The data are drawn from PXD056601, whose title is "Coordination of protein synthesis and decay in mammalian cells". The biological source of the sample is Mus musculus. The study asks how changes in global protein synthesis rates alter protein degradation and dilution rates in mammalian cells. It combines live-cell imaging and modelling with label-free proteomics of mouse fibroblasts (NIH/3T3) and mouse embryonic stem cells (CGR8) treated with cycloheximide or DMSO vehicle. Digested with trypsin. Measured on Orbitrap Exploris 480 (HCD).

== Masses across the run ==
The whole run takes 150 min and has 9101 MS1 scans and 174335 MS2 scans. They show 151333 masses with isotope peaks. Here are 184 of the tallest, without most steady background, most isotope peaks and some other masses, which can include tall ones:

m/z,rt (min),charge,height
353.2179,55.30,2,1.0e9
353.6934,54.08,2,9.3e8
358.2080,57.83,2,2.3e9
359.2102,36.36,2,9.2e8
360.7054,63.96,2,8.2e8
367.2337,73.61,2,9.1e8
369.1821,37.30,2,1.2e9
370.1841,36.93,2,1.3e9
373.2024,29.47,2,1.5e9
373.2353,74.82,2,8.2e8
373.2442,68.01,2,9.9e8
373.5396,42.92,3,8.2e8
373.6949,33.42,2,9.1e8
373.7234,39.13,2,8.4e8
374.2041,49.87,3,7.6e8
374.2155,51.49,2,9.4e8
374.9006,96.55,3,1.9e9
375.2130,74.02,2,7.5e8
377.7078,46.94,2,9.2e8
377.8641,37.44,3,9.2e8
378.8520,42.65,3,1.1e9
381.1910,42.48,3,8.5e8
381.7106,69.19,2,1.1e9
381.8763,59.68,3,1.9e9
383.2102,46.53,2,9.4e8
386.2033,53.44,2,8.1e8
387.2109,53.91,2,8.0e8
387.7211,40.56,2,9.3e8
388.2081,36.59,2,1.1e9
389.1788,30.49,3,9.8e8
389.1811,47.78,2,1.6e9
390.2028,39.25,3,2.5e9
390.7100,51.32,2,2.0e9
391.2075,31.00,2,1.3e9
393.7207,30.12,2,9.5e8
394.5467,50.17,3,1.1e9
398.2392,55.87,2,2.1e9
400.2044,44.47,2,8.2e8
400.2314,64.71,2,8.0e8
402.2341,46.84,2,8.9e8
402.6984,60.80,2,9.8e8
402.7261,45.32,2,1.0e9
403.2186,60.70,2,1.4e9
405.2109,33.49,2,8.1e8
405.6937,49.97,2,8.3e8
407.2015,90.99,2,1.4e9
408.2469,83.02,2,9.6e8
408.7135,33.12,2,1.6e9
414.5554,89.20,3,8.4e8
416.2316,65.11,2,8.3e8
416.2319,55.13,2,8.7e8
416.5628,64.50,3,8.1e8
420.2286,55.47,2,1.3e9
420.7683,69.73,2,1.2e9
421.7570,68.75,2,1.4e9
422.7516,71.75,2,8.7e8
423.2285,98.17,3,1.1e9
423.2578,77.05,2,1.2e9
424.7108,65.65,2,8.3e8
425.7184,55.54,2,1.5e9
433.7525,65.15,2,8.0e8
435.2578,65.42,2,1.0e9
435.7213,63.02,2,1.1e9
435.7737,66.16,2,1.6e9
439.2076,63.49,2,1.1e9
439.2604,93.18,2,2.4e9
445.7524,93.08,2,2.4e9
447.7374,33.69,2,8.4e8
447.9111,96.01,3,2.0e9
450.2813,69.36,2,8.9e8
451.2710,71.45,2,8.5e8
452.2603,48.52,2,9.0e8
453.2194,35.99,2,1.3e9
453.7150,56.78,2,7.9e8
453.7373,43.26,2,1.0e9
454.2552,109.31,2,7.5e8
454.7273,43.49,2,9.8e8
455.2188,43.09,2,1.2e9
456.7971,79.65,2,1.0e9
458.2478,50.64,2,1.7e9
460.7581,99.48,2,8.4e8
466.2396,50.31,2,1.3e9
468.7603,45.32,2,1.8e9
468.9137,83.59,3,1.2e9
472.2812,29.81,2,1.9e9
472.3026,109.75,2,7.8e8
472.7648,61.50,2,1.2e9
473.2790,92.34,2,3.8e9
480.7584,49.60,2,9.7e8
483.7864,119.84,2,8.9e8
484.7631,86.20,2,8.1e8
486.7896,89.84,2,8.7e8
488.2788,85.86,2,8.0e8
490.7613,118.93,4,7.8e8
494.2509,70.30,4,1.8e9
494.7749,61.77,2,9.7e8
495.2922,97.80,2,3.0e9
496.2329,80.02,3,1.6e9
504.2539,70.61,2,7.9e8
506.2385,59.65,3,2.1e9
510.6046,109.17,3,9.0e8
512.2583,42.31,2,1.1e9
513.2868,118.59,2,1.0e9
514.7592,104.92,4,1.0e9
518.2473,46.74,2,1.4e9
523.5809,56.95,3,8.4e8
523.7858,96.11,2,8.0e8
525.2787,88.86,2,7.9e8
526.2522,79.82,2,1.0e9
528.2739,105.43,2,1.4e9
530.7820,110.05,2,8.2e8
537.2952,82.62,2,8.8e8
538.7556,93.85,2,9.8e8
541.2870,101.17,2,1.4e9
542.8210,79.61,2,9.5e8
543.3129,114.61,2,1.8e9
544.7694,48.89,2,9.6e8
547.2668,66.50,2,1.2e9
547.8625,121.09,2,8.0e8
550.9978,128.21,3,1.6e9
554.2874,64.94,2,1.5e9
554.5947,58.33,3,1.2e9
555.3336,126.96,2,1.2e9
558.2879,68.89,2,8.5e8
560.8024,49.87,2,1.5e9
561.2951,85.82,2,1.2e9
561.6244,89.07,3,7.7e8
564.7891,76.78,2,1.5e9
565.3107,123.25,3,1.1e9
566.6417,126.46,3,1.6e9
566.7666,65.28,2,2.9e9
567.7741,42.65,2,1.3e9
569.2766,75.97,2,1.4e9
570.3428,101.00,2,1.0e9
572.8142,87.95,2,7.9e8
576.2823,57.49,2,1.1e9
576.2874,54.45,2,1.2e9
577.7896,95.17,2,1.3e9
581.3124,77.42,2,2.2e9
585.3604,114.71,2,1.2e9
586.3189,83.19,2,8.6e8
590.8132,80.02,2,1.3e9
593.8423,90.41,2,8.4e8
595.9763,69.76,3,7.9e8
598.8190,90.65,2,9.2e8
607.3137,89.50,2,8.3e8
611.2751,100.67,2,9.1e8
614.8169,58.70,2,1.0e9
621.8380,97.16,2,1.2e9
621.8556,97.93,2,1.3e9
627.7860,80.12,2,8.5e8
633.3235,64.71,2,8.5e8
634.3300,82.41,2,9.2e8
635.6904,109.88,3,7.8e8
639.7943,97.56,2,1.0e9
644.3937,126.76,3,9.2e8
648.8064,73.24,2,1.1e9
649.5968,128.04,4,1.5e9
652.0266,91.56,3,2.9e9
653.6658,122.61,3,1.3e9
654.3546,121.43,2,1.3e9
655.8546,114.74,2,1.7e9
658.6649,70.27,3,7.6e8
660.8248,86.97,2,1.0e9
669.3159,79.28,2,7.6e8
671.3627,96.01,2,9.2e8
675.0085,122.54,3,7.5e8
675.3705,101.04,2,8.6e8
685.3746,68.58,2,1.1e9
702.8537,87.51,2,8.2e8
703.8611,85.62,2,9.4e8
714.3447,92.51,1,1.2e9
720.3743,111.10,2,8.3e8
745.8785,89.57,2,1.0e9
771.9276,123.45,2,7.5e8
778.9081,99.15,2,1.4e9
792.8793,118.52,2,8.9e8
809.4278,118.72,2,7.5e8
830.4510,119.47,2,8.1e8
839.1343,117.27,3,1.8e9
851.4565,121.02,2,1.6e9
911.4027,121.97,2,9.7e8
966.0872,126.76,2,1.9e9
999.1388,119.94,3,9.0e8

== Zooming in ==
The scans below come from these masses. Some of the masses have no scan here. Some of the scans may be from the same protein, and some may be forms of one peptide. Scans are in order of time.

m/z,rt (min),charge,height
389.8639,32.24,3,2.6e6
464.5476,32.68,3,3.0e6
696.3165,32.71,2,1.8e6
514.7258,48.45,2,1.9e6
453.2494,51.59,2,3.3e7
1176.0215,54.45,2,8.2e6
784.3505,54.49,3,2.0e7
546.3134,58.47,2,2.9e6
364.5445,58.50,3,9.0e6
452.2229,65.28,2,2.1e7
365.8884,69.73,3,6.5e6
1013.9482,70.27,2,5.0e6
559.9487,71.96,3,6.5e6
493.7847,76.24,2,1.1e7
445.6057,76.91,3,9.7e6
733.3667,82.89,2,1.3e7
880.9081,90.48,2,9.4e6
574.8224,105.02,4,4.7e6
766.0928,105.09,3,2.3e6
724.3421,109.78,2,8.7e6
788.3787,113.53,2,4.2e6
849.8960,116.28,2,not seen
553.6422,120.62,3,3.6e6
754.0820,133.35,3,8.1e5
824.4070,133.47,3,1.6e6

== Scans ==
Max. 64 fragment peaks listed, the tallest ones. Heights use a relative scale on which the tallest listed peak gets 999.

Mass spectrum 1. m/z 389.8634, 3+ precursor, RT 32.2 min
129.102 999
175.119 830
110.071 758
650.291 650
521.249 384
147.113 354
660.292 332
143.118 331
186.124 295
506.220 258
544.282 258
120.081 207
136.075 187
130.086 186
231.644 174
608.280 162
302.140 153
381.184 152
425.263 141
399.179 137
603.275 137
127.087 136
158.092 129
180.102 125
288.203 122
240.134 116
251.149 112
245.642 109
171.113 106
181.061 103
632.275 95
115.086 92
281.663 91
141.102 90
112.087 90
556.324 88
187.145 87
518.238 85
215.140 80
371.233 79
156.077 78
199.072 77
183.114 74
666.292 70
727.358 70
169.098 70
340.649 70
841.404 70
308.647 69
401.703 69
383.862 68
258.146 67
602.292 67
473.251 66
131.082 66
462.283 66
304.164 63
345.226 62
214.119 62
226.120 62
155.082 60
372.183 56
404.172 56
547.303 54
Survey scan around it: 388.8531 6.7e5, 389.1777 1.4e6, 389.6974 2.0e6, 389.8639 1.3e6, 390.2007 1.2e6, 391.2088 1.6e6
Ion assignments: 175.119 y1 +R, 304.164 y2 +E, 506.220 y4 +DS, 603.275 y5 +P, 302.140 y5²⁺, 660.292 y6 +G, 399.179 y7²⁺ +H, 258.146 b2 +EK, 371.233 b3 +L, 158.092 y1-NH3, 240.134 b2-H2O, 245.642 b4-H2O²⁺, 547.303 b5-H2O, 383.862 p-H2O³⁺, 110.071 imm. H, 112.087 imm. R-NH3
ID: EKLHGPDSER
Est. probability: 99%
Lower-ranked matches: none

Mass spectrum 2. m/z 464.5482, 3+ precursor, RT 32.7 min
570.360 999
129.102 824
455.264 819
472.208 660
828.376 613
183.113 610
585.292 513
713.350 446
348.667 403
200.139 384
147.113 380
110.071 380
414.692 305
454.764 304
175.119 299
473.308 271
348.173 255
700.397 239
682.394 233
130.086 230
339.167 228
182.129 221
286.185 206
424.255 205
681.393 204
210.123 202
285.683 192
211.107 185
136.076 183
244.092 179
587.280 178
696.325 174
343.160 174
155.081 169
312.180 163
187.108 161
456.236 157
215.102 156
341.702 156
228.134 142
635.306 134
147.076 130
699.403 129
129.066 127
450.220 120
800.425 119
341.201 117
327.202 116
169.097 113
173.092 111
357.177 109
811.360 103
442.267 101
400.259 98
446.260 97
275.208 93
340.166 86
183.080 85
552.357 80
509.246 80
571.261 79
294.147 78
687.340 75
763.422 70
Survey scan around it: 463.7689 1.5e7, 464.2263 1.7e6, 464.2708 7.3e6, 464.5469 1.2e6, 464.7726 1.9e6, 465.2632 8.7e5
Ion assignments: 147.113 y1 +K, 450.220 y4 +SSE, 587.280 y5 +H, 294.147 y5²⁺, 509.246 y9²⁺, 129.102 y1-H2O, 130.086 y1-NH3, 173.092 a2, 110.071 imm. H
ID: EASSSTELHSSEK
Est. probability: 90%
Lower-ranked matches: none
Apparently also in the isolation window: VDQIC[Carbamidomethyl]HR, 2+, precursor 464.23. Ions: 175.119 y1, 215.102 b2, 312.180 y2, 343.160 b3, 472.208 y3, 585.292 y4, 713.350 y5, 828.376 y6

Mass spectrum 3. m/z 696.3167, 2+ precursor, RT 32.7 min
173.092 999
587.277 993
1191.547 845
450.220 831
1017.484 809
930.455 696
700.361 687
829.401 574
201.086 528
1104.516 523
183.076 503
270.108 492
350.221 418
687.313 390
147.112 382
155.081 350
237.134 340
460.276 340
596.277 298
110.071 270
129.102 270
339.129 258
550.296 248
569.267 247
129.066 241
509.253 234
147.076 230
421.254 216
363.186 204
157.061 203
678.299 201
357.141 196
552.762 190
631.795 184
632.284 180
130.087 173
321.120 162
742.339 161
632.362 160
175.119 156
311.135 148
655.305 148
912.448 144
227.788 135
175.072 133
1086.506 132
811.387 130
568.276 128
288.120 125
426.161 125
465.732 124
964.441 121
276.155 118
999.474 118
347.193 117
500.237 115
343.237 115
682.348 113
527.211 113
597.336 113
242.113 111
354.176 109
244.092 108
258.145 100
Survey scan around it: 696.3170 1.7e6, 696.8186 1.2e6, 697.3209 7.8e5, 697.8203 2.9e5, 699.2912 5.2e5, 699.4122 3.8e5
Same neutral mass as scan 2, at another charge and at about the same time. Recurring here: that scan's y1, y4 and y5.
Ion assignments: 147.112 y1 +K, 276.155 y2 +E, 363.186 y3 +S, 450.220 y4 +S, 587.277 y5 +H, 700.361 y6 +L, 829.401 y7 +E, 930.455 y8 +T, 465.732 y8²⁺, 1017.484 y9 +S, 1104.516 y10 +S, 552.762 y10²⁺, 1191.547 y11 +S, 596.277 y11²⁺, 631.795 y12²⁺ +A, 201.086 b2 +EA, 288.120 b3 +S, 129.102 y1-H2O, 130.087 y1-NH3, 258.145 y2-H2O, 569.267 y5-H2O, 682.348 y6-H2O, 811.387 y7-H2O, 912.448 y8-H2O, 999.474 y9-H2O, 500.237 y9-H2O²⁺, 1086.506 y10-H2O, 183.076 b2-H2O, 270.108 b3-H2O, 357.141 b4-H2O, 173.092 a2, 687.313 p-H2O²⁺, 147.076 int SS-CO, 157.061 int SS-H2O, 175.072 int SS, 110.071 imm. H
ID: EASSSTELHSSEK
Est. probability: 99%
Lower-ranked matches: none

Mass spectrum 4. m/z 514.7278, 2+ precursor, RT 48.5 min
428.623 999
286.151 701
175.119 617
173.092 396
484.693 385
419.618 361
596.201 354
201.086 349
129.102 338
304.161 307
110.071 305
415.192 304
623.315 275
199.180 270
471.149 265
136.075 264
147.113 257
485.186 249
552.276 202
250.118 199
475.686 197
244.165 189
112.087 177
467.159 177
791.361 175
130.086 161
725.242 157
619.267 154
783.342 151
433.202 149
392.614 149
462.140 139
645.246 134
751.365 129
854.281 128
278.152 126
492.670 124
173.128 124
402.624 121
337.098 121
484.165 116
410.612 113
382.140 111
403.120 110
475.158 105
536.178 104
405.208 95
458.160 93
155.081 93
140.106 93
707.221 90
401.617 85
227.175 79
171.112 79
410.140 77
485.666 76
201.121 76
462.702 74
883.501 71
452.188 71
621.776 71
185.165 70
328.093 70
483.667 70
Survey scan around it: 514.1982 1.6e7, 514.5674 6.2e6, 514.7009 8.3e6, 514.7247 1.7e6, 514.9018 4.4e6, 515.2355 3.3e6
Ion assignments: 175.119 y1 +R, 304.161 y2 +E, 405.208 y3 +T, 552.276 y4 +F, 623.315 y5 +A, 783.342 y6 +C[Carbamidomethyl], 286.151 y2-H2O, 112.087 imm. R-NH3
ID: GSTC[Carbamidomethyl]AFTER
Est. probability: 99%
Lower-ranked matches: none

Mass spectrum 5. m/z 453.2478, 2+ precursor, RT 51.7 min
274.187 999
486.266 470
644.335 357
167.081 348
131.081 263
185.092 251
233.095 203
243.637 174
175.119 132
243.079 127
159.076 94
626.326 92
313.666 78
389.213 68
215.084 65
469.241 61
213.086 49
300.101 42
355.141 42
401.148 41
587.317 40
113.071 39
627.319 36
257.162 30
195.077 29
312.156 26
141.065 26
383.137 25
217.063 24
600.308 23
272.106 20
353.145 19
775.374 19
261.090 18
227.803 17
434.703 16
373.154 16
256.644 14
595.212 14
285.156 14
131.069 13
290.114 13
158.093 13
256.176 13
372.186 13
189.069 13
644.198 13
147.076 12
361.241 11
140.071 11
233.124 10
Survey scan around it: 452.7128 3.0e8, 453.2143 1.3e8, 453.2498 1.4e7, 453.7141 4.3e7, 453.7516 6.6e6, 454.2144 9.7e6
Ion assignments: none
ID: unknown
Some peaks fit a peptide that may have been co-isolated: EMGTPDVR, 2+, precursor 452.71. Ions: 175.119 y1, 261.090 b2, 274.187 y2, 389.213 y3, 486.266 y4, 587.317 y5, 644.335 y6, 775.374 y7

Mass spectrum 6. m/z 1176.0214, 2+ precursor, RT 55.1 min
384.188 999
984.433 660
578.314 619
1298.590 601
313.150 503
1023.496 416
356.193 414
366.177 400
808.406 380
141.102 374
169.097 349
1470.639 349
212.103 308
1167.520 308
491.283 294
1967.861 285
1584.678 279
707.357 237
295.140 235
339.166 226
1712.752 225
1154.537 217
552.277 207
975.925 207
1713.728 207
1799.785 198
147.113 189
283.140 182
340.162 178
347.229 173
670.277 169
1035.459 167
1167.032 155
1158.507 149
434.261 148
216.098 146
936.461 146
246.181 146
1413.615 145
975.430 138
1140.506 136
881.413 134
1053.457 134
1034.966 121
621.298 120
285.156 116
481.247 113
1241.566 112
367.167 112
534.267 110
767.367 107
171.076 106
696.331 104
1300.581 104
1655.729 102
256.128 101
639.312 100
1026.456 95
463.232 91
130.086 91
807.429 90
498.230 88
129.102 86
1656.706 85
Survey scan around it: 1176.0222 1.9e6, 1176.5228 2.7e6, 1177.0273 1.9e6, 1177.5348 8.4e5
Ion assignments: 147.113 y1 +K, 246.181 y2 +V, 347.229 y3 +T, 434.261 y4 +S, 491.283 y5 +G, 578.314 y6 +S, 707.357 y7 +Q[Deamidated], 808.406 y8 +T, 936.461 y9 +Q, 1023.496 y10 +S, 1154.537 y11 +M, 1241.566 y12 +S, 1298.590 y13 +G, 1413.615 y14 +D, 1470.639 y15 +G, 1584.678 y16 +N, 1655.729 y17 +A, 1712.752 y18 +G, 1799.785 y19 +S, 1967.861 y21 +PA, 984.433 y21²⁺, 1034.966 y22²⁺ +T, 1140.506 y24²⁺ +PN, 169.097 b2 +AP, 283.140 b3 +N, 384.188 b4 +T, 552.277 b6 +PA, 639.312 b7 +S, 696.331 b8 +G, 767.367 b9 +A, 881.413 b10 +N, 1053.457 b12 +GD, 129.102 y1-H2O, 130.086 y1-NH3, 975.430 y21-H2O²⁺, 975.925 y21-NH3²⁺, 366.177 b4-H2O, 463.232 b5-H2O, 534.267 b6-H2O, 141.102 a2, 356.193 a4, 1167.520 p-NH3²⁺, 212.103 int PN, 216.098 int NT, 256.128 int PAS, 295.140 int PNT-H2O, 313.150 int PNT, 498.230 int PASGAN
ID: APNTPASGANGDGSMSQTQ[Deamidated]SGSTVK
Est. probability: 99%
Lower-ranked matches: none

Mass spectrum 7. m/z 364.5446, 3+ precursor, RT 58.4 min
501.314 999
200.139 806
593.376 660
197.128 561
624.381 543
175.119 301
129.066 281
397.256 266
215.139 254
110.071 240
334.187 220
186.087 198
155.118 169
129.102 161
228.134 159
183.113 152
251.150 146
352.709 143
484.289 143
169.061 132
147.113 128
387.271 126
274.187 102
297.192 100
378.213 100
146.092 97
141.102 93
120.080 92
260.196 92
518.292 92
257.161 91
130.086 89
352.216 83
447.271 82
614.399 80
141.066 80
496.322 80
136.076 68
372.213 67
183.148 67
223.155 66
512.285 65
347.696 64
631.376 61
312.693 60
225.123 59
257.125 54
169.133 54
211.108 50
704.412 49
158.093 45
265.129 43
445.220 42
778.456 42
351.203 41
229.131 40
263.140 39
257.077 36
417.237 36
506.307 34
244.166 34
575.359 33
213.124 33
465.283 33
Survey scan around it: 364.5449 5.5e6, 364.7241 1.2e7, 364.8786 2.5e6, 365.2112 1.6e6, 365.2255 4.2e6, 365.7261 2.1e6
Ion assignments: 147.113 y1 +K, 260.196 y2 +L, 397.256 y3 +H, 496.322 y4 +V, 593.376 y5 +P, 297.192 y5²⁺, 778.456 y7 +GQ, 129.102 y1-H2O, 130.086 y1-NH3, 704.412 y6-NH3, 352.709 y6-NH3²⁺, 225.123 b2-H2O, 215.139 a2, 257.125 int AGQ, 334.187 int PVH, 447.271 int PVHL, 110.071 imm. H
ID: ELAGQPVHLK
Est. probability: 99%
Lower-ranked matches: none

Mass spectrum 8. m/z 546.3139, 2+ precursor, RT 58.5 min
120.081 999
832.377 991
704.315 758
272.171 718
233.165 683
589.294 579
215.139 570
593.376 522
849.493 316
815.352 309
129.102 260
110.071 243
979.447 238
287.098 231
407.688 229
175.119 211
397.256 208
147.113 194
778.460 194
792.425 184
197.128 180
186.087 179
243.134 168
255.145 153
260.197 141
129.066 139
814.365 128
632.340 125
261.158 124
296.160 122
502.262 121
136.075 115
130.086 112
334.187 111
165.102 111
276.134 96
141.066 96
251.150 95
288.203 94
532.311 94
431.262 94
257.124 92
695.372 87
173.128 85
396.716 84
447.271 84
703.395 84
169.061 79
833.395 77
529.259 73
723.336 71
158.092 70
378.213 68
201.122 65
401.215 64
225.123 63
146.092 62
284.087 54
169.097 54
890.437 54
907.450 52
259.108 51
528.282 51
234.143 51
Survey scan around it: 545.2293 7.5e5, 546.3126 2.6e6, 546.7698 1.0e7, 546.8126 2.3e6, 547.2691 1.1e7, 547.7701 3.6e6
Same neutral mass as scan 7, in a different charge state and at about the same time. Recurring here: that scan's y1, y2, y3, y5 and y7.
Ion assignments: 147.113 y1 +K, 260.197 y2 +L, 397.256 y3 +H, 593.376 y5 +PV, 778.460 y7 +GQ, 849.493 y8 +A, 243.134 b2 +EL, 695.372 b7, 129.102 y1-H2O, 130.086 y1-NH3, 225.123 b2-H2O, 296.160 b3-H2O, 215.139 a2, 257.124 int AGQ, 334.187 int PVH, 447.271 int PVHL, 110.071 imm. H
ID: ELAGQPVHLK
Est. probability: 99%
Lower-ranked matches: none

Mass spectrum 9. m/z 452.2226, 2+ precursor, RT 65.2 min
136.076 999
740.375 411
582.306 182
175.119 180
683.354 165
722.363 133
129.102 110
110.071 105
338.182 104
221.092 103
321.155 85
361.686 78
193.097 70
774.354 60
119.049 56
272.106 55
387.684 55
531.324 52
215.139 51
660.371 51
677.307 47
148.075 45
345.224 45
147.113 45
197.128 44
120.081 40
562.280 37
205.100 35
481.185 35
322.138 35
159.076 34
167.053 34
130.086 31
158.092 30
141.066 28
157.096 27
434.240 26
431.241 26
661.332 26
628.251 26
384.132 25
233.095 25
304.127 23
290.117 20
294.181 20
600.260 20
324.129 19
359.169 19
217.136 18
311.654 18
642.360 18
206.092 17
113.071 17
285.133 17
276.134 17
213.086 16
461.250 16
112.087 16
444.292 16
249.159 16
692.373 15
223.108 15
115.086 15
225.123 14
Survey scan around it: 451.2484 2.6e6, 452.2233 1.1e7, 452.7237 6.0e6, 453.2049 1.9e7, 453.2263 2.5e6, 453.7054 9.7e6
Ion assignments: 175.119 y1 +R, 338.182 y2 +Y, 582.306 y4 +MI, 683.354 y5 +T, 740.375 y6 +G, 221.092 b2 +YG, 322.138 b3 +T, 158.092 y1-NH3, 321.155 y2-NH3, 434.240 y3-NH3, 722.363 y6-H2O, 361.686 y6-H2O²⁺, 304.127 b3-H2O, 193.097 a2, 141.066 int GT-H2O, 159.076 int GT, 205.100 int TM-CO, 233.095 int TM, 272.106 int GTM-H2O, 290.117 int GTM, 112.087 imm. R-NH3, 136.076 imm. Y
ID: YGTMIYR
Est. probability: 99%
Lower-ranked matches: none
Apparently also in the isolation window: ELESVGIR, 2+, precursor 451.75. Ions: 345.224 y3, 444.292 y4, 531.324 y5, 660.371 y6

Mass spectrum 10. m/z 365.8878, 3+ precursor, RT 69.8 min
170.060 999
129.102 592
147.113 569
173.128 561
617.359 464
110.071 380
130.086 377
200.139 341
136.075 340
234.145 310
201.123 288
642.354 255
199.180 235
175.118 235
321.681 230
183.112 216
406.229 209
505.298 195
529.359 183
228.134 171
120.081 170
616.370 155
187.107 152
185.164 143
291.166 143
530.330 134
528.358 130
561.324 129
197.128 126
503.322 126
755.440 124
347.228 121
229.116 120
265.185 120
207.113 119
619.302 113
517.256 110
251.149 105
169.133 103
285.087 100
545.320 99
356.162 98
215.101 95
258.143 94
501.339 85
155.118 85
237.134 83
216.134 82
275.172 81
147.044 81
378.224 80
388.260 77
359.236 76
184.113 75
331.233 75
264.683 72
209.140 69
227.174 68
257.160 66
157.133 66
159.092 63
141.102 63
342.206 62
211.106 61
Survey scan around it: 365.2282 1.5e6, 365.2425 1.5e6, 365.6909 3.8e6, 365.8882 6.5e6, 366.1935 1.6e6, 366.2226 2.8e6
Ion assignments: 147.113 y1 +K, 406.229 y4 +TGT, 505.298 y5 +V, 642.354 y6 +H, 321.681 y6²⁺, 755.440 y7 +I, 378.224 y7²⁺, 228.134 b2 +LN, 129.102 y1-H2O, 130.086 y1-NH3, 211.106 b2-NH3, 200.139 a2, 258.143 int VTG, 110.071 imm. H
ID: LNIIHVTGTK
Est. probability: 99%
Lower-ranked matches: none

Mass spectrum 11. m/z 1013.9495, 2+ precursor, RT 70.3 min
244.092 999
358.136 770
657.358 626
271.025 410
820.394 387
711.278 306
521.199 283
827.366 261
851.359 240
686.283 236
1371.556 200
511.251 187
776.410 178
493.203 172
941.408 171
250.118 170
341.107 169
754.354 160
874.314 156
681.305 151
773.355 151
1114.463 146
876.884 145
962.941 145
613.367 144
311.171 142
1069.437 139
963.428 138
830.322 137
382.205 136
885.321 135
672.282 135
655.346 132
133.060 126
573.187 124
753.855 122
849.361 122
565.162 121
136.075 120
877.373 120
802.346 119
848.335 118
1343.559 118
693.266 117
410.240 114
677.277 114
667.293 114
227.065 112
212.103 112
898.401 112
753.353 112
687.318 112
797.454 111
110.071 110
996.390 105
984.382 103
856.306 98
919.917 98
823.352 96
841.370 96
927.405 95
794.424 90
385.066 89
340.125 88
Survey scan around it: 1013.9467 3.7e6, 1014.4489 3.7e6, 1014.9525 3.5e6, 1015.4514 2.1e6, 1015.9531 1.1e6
Ion assignments: none
ID: no peptide assigned

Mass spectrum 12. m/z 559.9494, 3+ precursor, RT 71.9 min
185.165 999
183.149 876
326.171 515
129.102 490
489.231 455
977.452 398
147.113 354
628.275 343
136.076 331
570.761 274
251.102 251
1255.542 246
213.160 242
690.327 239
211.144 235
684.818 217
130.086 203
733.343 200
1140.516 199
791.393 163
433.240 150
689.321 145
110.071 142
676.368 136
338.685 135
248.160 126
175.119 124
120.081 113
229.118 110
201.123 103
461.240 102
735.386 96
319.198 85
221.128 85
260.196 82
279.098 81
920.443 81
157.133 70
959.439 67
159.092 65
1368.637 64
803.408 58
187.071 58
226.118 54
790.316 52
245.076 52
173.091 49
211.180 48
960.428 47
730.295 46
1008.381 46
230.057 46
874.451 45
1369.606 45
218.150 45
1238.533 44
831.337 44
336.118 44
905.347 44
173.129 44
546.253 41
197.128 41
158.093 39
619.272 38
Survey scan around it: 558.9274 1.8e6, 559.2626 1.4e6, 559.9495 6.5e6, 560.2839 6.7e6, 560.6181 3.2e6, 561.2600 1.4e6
Ion assignments: 147.113 y1 +K, 248.160 y2 +T, 319.198 y3 +A, 433.240 y4 +N, 676.368 y6 +DK, 338.685 y6²⁺, 791.393 y7 +D, 977.452 y9 +GE, 489.231 y9²⁺, 1140.516 y10 +Y, 570.761 y10²⁺, 1255.542 y11 +D, 628.275 y11²⁺, 1368.637 y12 +L, 684.818 y12²⁺, 733.343 y13²⁺ +P, 213.160 b2 +LV, 129.102 y1-H2O, 130.086 y1-NH3, 959.439 y9-H2O, 960.428 y9-NH3, 619.272 y11-H2O²⁺, 185.165 a2, 173.091 int AT, 183.149 int PL-CO, 187.071 int GE, 197.128 int VP, 201.123 int LD-CO, 211.144 int PL, 229.118 int LD, 245.076 int ED, 251.102 int DY-CO, 279.098 int DY, 326.171 int PLD, 336.118 int DYG, 546.253 int PLDYG, 136.076 imm. Y
ID: LVPLDYGEDDKNATK
Est. probability: 99%
Lower-ranked matches: none

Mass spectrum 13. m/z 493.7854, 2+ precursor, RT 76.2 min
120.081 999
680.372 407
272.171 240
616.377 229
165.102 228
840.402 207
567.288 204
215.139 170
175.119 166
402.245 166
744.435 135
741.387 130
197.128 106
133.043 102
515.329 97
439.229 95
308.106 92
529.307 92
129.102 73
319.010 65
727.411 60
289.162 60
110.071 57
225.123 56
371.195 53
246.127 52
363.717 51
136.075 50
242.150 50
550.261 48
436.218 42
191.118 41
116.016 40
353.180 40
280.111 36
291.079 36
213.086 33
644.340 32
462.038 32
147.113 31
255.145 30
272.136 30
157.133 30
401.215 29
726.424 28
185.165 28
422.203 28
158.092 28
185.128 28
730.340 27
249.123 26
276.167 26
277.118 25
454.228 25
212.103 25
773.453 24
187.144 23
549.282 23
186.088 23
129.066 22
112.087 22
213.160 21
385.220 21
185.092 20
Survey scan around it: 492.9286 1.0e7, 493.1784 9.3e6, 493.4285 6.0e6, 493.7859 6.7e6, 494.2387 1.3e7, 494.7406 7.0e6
Ion assignments: 175.119 y1 +R, 289.162 y2 +N, 402.245 y3 +L, 515.329 y4 +I, 616.377 y5 +T, 744.435 y6 +Q, 371.195 b3 +ELQ, 158.092 y1-NH3, 272.136 y2-NH3, 385.220 y3-NH3, 726.424 y6-H2O, 727.411 y6-NH3, 363.717 y6-H2O²⁺, 225.123 b2-H2O, 353.180 b3-H2O, 454.228 b4-H2O, 215.139 a2, 112.087 imm. R-NH3
ID: ELQTILNR
Est. probability: 99%
Lower-ranked matches: none
Apparently also in the isolation window: FC[Carbamidomethyl]LQYTR, 2+, precursor 494.24. Ions: 276.167 y2, 308.106 b2, 439.229 y3, 567.288 y4, 680.372 y5, 840.402 y6

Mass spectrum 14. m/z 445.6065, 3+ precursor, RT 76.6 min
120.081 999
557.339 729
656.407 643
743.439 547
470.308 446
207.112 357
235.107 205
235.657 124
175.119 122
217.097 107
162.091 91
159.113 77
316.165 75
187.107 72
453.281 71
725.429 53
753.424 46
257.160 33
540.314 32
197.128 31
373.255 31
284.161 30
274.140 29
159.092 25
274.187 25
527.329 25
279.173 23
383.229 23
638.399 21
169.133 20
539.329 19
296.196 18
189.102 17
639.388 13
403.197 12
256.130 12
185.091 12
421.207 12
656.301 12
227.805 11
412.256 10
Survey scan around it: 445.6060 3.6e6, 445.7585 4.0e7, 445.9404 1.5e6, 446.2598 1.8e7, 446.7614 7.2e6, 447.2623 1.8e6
Ion assignments: 412.256 y4, 639.388 y12²⁺, 453.281 b9-H2O²⁺
ID: GKLEAIITPPPAK
Est. probability: 60%
Lower-ranked matches: none
Apparently also in the isolation window: FSVSPVVR, 2+, precursor 445.76. Ions: 175.119 y1, 235.107 b2, 274.187 y2, 373.255 y3, 421.207 b4, 470.308 y4, 557.339 y5, 656.407 y6, 743.439 y7

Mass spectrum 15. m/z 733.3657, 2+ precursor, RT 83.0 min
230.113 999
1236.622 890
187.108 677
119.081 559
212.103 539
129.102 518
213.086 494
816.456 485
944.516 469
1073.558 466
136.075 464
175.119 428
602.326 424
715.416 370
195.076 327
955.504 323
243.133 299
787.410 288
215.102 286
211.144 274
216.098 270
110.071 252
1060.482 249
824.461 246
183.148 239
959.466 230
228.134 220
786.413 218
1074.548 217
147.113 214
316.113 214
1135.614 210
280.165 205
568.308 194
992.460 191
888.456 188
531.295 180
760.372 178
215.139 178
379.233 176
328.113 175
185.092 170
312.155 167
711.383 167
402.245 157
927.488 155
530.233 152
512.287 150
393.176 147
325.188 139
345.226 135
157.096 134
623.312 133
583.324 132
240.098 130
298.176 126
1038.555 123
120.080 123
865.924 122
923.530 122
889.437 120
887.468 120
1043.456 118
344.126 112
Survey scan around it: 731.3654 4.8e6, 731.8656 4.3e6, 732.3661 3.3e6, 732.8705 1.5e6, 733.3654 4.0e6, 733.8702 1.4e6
Ion assignments: 175.119 y1 +R, 402.245 y3 +LN, 602.326 y5 +AE, 715.416 y6 +L, 816.456 y7 +T, 944.516 y8 +Q, 1073.558 y9 +E, 1236.622 y10 +Y, 230.113 b2 +TQ, 393.176 b3 +Y, 927.488 y8-NH3, 212.103 b2-H2O, 213.086 b2-NH3, 136.075 imm. Y
ID: TQYEQTLAELNR
Est. probability: 99%
Lower-ranked matches: none

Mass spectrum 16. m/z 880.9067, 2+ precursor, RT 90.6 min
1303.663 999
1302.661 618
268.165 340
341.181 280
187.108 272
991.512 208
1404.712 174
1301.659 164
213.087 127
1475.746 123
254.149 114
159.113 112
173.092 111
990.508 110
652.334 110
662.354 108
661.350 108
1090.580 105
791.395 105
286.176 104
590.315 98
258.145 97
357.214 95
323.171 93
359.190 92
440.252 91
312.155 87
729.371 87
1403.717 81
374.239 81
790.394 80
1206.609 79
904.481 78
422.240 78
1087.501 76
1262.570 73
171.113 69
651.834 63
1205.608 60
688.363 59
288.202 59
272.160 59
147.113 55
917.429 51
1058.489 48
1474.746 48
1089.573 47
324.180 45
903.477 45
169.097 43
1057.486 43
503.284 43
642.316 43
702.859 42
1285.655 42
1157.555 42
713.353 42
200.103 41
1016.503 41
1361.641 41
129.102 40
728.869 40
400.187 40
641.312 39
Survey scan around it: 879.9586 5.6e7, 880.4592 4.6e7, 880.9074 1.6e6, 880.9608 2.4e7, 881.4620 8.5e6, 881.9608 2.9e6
Ion assignments: 288.202 y2 +LR, 688.363 y6, 917.429 y8 +ND, 1016.503 y9 +V, 1262.570 y11 +DM, 1361.641 y12 +V, 400.187 b4, 173.092 a2
ID: EAAQVDMVNDGVEDLR
Est. probability: 90%
Lower-ranked matches: none
Apparently also in the isolation window: VSVATPDVSLEASEGAVK, 2+, precursor 879.96. Ions: 147.113 y1, 187.108 b2, 286.176 b3, 357.214 b4, 374.239 y4, 503.284 y5, 590.315 y6, 661.350 y7, 790.394 y8, 903.477 y9, 990.508 y10, 1089.573 y11, 1301.659 y13

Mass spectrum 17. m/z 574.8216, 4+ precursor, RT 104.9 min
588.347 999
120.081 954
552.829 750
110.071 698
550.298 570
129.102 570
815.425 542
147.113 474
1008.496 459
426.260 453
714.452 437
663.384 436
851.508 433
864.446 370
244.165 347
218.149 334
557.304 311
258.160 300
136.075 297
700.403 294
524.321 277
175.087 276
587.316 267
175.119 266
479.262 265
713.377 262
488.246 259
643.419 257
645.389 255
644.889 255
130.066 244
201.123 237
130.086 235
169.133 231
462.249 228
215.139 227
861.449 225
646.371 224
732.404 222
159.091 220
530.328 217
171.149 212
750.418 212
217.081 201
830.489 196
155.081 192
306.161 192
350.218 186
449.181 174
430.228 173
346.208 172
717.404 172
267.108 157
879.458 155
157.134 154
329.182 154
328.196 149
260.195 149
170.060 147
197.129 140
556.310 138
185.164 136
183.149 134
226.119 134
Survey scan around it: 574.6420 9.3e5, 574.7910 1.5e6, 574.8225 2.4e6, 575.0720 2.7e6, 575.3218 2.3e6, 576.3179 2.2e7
Ion assignments: 147.113 y1 +K, 218.149 y2 +A, 346.208 y3 +Q, 530.328 y5 +AI, 643.419 y6 +L, 714.452 y7 +A, 851.508 y8 +H, 426.260 y8²⁺, 524.321 y10²⁺ +PV, 552.829 y11²⁺ +G, 588.347 y12²⁺ +A, 644.889 y13²⁺ +L, 350.218 b3 +LVH, 479.262 b4 +E, 550.298 b5 +A, 663.384 b6 +L, 750.418 b7 +S, 879.458 b8 +E, 1008.496 b9 +E, 129.102 y1-H2O, 130.086 y1-NH3, 201.123 y2-NH3, 328.196 y3-H2O, 329.182 y3-NH3, 700.403 y14-H2O²⁺, 732.404 b7-H2O, 861.449 b8-H2O, 185.164 a2, 155.081 int GP, 169.133 int PV-CO, 197.129 int PV, 217.081 int SE, 226.119 int AGP, 267.108 int HE, 110.071 imm. H, 645.389 y13²⁺ 13C
ID: LVHEALSEELAGPVHALAIQAK
Est. probability: 99%
Lower-ranked matches: none

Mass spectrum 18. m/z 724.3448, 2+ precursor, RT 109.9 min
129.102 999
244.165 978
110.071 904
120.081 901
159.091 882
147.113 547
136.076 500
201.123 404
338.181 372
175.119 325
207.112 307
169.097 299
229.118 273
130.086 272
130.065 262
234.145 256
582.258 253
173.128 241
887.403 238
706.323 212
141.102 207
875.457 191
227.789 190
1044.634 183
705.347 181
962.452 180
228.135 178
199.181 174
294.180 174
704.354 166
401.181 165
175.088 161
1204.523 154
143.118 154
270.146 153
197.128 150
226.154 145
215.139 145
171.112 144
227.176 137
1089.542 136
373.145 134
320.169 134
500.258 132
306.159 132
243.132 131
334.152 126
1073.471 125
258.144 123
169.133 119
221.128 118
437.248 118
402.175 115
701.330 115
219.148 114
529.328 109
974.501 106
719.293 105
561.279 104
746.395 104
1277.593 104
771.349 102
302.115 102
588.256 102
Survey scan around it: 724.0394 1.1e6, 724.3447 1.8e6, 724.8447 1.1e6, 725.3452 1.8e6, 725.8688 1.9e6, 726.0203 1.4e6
Ion assignments: 147.113 y1 +K, 244.165 y2 +P, 561.279 y4 +WM, 962.452 y7 +THY, 373.145 b3 +ADW, 887.403 b7, 1073.471 b8 +W, 1204.523 b9 +M, 129.102 y1-H2O, 130.086 y1-NH3, 226.154 y2-H2O, 706.323 b6-H2O, 402.175 int THY, 588.256 int THYW, 110.071 imm. H, 136.076 imm. Y, 159.091 imm. W
ID: ADWLTHYWMPK
Est. probability: 99%
Lower-ranked matches: none

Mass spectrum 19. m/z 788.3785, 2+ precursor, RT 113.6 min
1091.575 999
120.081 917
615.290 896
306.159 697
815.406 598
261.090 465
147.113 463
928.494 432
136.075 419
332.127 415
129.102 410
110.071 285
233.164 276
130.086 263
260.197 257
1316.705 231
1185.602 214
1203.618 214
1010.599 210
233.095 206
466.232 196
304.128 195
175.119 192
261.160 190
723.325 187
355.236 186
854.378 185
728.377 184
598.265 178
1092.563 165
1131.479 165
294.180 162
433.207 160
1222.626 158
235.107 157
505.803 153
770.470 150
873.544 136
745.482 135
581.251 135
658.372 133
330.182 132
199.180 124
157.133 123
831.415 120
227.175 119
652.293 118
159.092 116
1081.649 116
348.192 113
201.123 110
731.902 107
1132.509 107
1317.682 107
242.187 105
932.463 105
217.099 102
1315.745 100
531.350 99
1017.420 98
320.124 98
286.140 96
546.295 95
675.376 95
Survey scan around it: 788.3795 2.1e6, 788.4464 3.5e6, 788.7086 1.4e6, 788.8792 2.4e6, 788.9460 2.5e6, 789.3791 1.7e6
Ion assignments: 175.119 y1 +R, 306.159 y2 +M, 615.290 y5 +PPD, 728.377 y6 +L, 815.406 y7 +S, 928.494 y8 +L, 235.107 b2 +FS, 598.265 y5-NH3, 217.099 b2-H2O, 304.128 b3-H2O, 201.123 int LS, 120.081 imm. F, 136.075 imm. Y
ID: FSSYYLSLPPDMR
Est. probability: 99%
Lower-ranked matches: none

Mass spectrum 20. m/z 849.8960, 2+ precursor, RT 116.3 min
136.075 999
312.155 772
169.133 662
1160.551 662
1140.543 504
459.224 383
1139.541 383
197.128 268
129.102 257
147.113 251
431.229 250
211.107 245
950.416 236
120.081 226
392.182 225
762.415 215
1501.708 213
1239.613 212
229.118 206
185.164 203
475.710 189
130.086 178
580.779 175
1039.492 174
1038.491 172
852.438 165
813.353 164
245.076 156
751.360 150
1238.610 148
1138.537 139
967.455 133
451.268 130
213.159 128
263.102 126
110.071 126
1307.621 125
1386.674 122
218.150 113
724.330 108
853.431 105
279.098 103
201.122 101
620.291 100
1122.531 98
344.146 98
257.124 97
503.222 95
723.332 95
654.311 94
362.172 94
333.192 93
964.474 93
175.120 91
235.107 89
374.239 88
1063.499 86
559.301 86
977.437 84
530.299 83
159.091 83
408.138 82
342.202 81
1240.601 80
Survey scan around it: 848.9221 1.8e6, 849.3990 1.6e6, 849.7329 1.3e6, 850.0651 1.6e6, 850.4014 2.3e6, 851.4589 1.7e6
Ion assignments: 175.120 y1 +R, 451.268 y3 +YL, 813.353 y6 +C[Carbamidomethyl]SD, 950.416 y7 +H, 475.710 y7²⁺, 1063.499 y8 +I, 1160.551 y9 +P, 580.779 y9²⁺, 1307.621 y10 +F, 654.311 y10²⁺, 229.118 b2 +[Acetyl]-SV, 392.182 b3 +Y, 211.107 b2-H2O, 201.122 a2, 110.071 imm. H, 120.081 imm. F, 136.075 imm. Y
ID: [Acetyl]-SVYFPIHC[Carbamidomethyl]SDYLR
Est. probability: 99%
Lower-ranked matches: none
Apparently also in the isolation window: LVEYDIDEVVYDEDSPYQNIK, 3+, precursor 849.40. Ions: 147.113 y1, 213.159 b2, 342.202 b3, 374.239 y3, 620.291 b5, 762.415 y6, 964.474 y8

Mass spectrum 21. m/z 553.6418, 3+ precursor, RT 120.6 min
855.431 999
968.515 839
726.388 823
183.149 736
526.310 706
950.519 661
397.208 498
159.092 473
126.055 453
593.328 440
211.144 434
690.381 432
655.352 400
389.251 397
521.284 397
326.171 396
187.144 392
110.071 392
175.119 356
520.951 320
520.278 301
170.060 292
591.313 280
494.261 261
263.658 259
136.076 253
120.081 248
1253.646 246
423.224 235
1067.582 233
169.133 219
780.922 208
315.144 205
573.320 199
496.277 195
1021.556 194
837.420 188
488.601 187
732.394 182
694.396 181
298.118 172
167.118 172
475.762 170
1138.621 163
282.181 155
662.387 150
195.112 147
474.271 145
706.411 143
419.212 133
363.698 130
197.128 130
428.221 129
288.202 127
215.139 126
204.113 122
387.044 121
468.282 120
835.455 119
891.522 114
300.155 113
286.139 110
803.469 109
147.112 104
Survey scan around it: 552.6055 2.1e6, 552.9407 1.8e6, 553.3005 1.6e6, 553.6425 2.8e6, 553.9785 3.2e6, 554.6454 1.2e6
Ion assignments: 950.519 y8, 475.762 y8²⁺, 1021.556 y9 +A, 315.144 b2 +WQ, 835.455 y7-H2O, 298.118 b2-NH3, 110.071 imm. H, 120.081 imm. F, 159.092 imm. W
ID: WQLPLAPVFRPTPH
Est. probability: 80%
Lower-ranked matches: none

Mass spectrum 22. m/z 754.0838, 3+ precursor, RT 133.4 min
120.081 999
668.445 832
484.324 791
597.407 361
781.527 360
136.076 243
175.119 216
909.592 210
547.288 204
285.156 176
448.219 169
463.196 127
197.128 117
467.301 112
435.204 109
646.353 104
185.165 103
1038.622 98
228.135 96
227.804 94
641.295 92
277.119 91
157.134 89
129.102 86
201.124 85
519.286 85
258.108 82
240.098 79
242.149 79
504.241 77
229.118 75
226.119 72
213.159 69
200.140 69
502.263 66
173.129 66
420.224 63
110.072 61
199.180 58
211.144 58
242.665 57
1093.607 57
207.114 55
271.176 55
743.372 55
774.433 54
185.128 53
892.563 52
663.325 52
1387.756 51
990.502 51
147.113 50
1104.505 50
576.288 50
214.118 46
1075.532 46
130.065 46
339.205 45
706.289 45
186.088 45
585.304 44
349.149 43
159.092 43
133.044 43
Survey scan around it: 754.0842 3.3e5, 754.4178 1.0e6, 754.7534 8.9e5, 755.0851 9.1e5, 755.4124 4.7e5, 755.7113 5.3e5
Ion assignments: 175.119 y1 +R, 484.324 y4 +PVL, 242.665 y4²⁺, 597.407 y5 +L, 668.445 y6 +A, 781.527 y7 +L, 909.592 y8 +Q, 1038.622 y9 +E, 1387.756 y12 +DSF, 285.156 b3 +VGQ, 448.219 b4 +Y, 547.288 b5 +V, 646.353 b6 +V, 1075.532 b10, 271.176 y2-NH3, 467.301 y4-NH3, 892.563 y8-NH3, 743.372 b7-NH3, 129.102 a2, 420.224 a4, 157.134 int LA-CO, 185.128 int LA, 185.165 int VL-CO, 186.088 int GQ, 197.128 int PV, 200.140 int NL-CO, 201.124 int LD-CO, 211.144 int LP, 213.159 int VL, 214.118 int VN, 228.135 int NL, 229.118 int LD, 240.098 int EQ-H2O, 242.149 int QL, 258.108 int EQ, 277.119 int FE, 349.149 int GQY, 120.081 imm. F, 136.076 imm. Y
ID: VGQYVVNLDSFEQLALPVLR
Est. probability: 99%
Lower-ranked matches: none

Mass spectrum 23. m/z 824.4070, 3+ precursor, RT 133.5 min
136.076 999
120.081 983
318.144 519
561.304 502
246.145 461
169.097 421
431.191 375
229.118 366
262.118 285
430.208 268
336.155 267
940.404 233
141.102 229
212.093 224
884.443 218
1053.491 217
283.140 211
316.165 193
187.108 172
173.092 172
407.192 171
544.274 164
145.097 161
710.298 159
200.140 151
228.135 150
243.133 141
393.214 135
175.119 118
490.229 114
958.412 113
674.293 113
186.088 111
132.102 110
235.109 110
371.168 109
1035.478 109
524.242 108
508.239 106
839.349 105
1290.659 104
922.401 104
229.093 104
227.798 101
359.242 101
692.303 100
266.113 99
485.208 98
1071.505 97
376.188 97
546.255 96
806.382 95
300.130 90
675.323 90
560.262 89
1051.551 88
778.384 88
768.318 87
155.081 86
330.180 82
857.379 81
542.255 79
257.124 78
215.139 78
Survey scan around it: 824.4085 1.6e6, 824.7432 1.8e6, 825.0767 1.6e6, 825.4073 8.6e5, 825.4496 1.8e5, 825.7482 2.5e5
Ion assignments: 132.102 y1 +L, 246.145 y2 +N, 393.214 y3 +F, 561.304 y5 +PA, 173.092 b2 +AT, 336.155 b3 +Y, 407.192 b4 +A, 508.239 b5 +T, 710.298 b7 +SD, 958.412 b9 +FT, 1071.505 b10 +L, 228.135 y2-H2O, 229.118 y2-NH3, 376.188 y3-NH3, 544.274 y5-NH3, 155.081 b2-H2O, 318.144 b3-H2O, 490.229 b5-H2O, 839.349 b8-H2O, 940.404 b9-H2O, 1053.491 b10-H2O, 145.097 a2, 141.102 int PA-CO, 169.097 int PA, 186.088 int NA, 215.139 int TL, 229.093 int NN, 235.109 int YA, 243.133 int LE, 257.124 int NAA, 262.118 int FN, 283.140 int ANP, 300.130 int NNA, 316.165 int PAF, 371.168 int NNAA, 430.208 int NPAF, 120.081 imm. F, 136.076 imm. Y
ID: ATYATSDFTLLELNNAANPAFNL
Est. probability: 99%
Lower-ranked matches: none

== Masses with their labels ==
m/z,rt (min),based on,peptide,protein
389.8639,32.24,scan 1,EKLHGPDSER,Pacsin3
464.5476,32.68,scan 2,EASSSTELHSSEK,Plcg1
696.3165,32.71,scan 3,EASSSTELHSSEK,Plcg1
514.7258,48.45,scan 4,GSTC[Carbamidomethyl]AFTER,Fpgs
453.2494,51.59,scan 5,unlabelled,-
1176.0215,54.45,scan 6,APNTPASGANGDGSMSQTQ[Deamidated]SGSTVK,"Protease 1 (P15636) of Achromobacter lyticus, a contaminant"
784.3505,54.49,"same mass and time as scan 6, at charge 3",APNTPASGANGDGSMSQTQ[Deamidated]SGSTVK,"Protease 1 (P15636) of Achromobacter lyticus, a contaminant"
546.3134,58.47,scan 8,ELAGQPVHLK,Capn1
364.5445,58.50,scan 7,ELAGQPVHLK,Capn1
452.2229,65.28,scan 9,YGTMIYR,Gstp2
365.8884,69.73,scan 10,LNIIHVTGTK,Fpgs
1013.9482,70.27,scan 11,unlabelled,-
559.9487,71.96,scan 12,LVPLDYGEDDKNATK,Rbm25
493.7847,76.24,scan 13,ELQTILNR,Capn1
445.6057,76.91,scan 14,GKLEAIITPPPAK (uncertain),"Macroh2a1, if the peptide is right"
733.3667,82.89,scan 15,TQYEQTLAELNR,Pacsin3
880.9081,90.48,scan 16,EAAQVDMVNDGVEDLR,Gstp2
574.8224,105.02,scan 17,LVHEALSEELAGPVHALAIQAK,Bola1
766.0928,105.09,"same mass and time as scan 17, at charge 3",LVHEALSEELAGPVHALAIQAK,Bola1
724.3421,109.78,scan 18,ADWLTHYWMPK,Asns
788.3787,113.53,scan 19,FSSYYLSLPPDMR,Asns
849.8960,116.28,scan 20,[Acetyl]-SVYFPIHC[Carbamidomethyl]SDYLR,Lbh
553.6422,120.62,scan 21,WQLPLAPVFRPTPH (uncertain),"Fpgs, if the peptide is right"
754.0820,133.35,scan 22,VGQYVVNLDSFEQLALPVLR,Ntpcr
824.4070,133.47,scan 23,ATYATSDFTLLELNNAANPAFNL,"Protease 1 (P15636) of Achromobacter lyticus, a contaminant"

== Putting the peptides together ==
- Scans 1 and 15: 2 peptides of Protein kinase C and casein kinase II substrate protein 3 (Pacsin3, Q99JB8). These scans cover residues 100-109 and 204-215 of its 424 residues.
- Scans 4 and 10: 2 peptides of Folylpolyglutamate synthase, mitochondrial (Fpgs, P48760). These scans cover residues 96-105 and 108-116 of its 587 residues. Scan 21 may belong here too.
- Scans 6 and 23: 2 peptides of Protease 1 (P15636, Achromobacter lyticus), a common contaminant. These scans cover residues 287-334 of its 653 residues.
- Scans 7, 8 and 13: 2 peptides of Calpain-1 catalytic subunit (Capn1, O35350). These scans cover residues 451-460 and 564-571 of its 713 residues.
- Scans 9 and 16: 2 peptides of Glutathione S-transferase P 2 (Gstp2, P46425). These scans cover residues 86-101 and 104-110 of its 210 residues.
- Scans 18 and 19: 2 peptides of Asparagine synthetase [glutamine-hydrolyzing] (Asns, Q61024). These scans cover residues 425-437 and 530-540 of its 561 residues.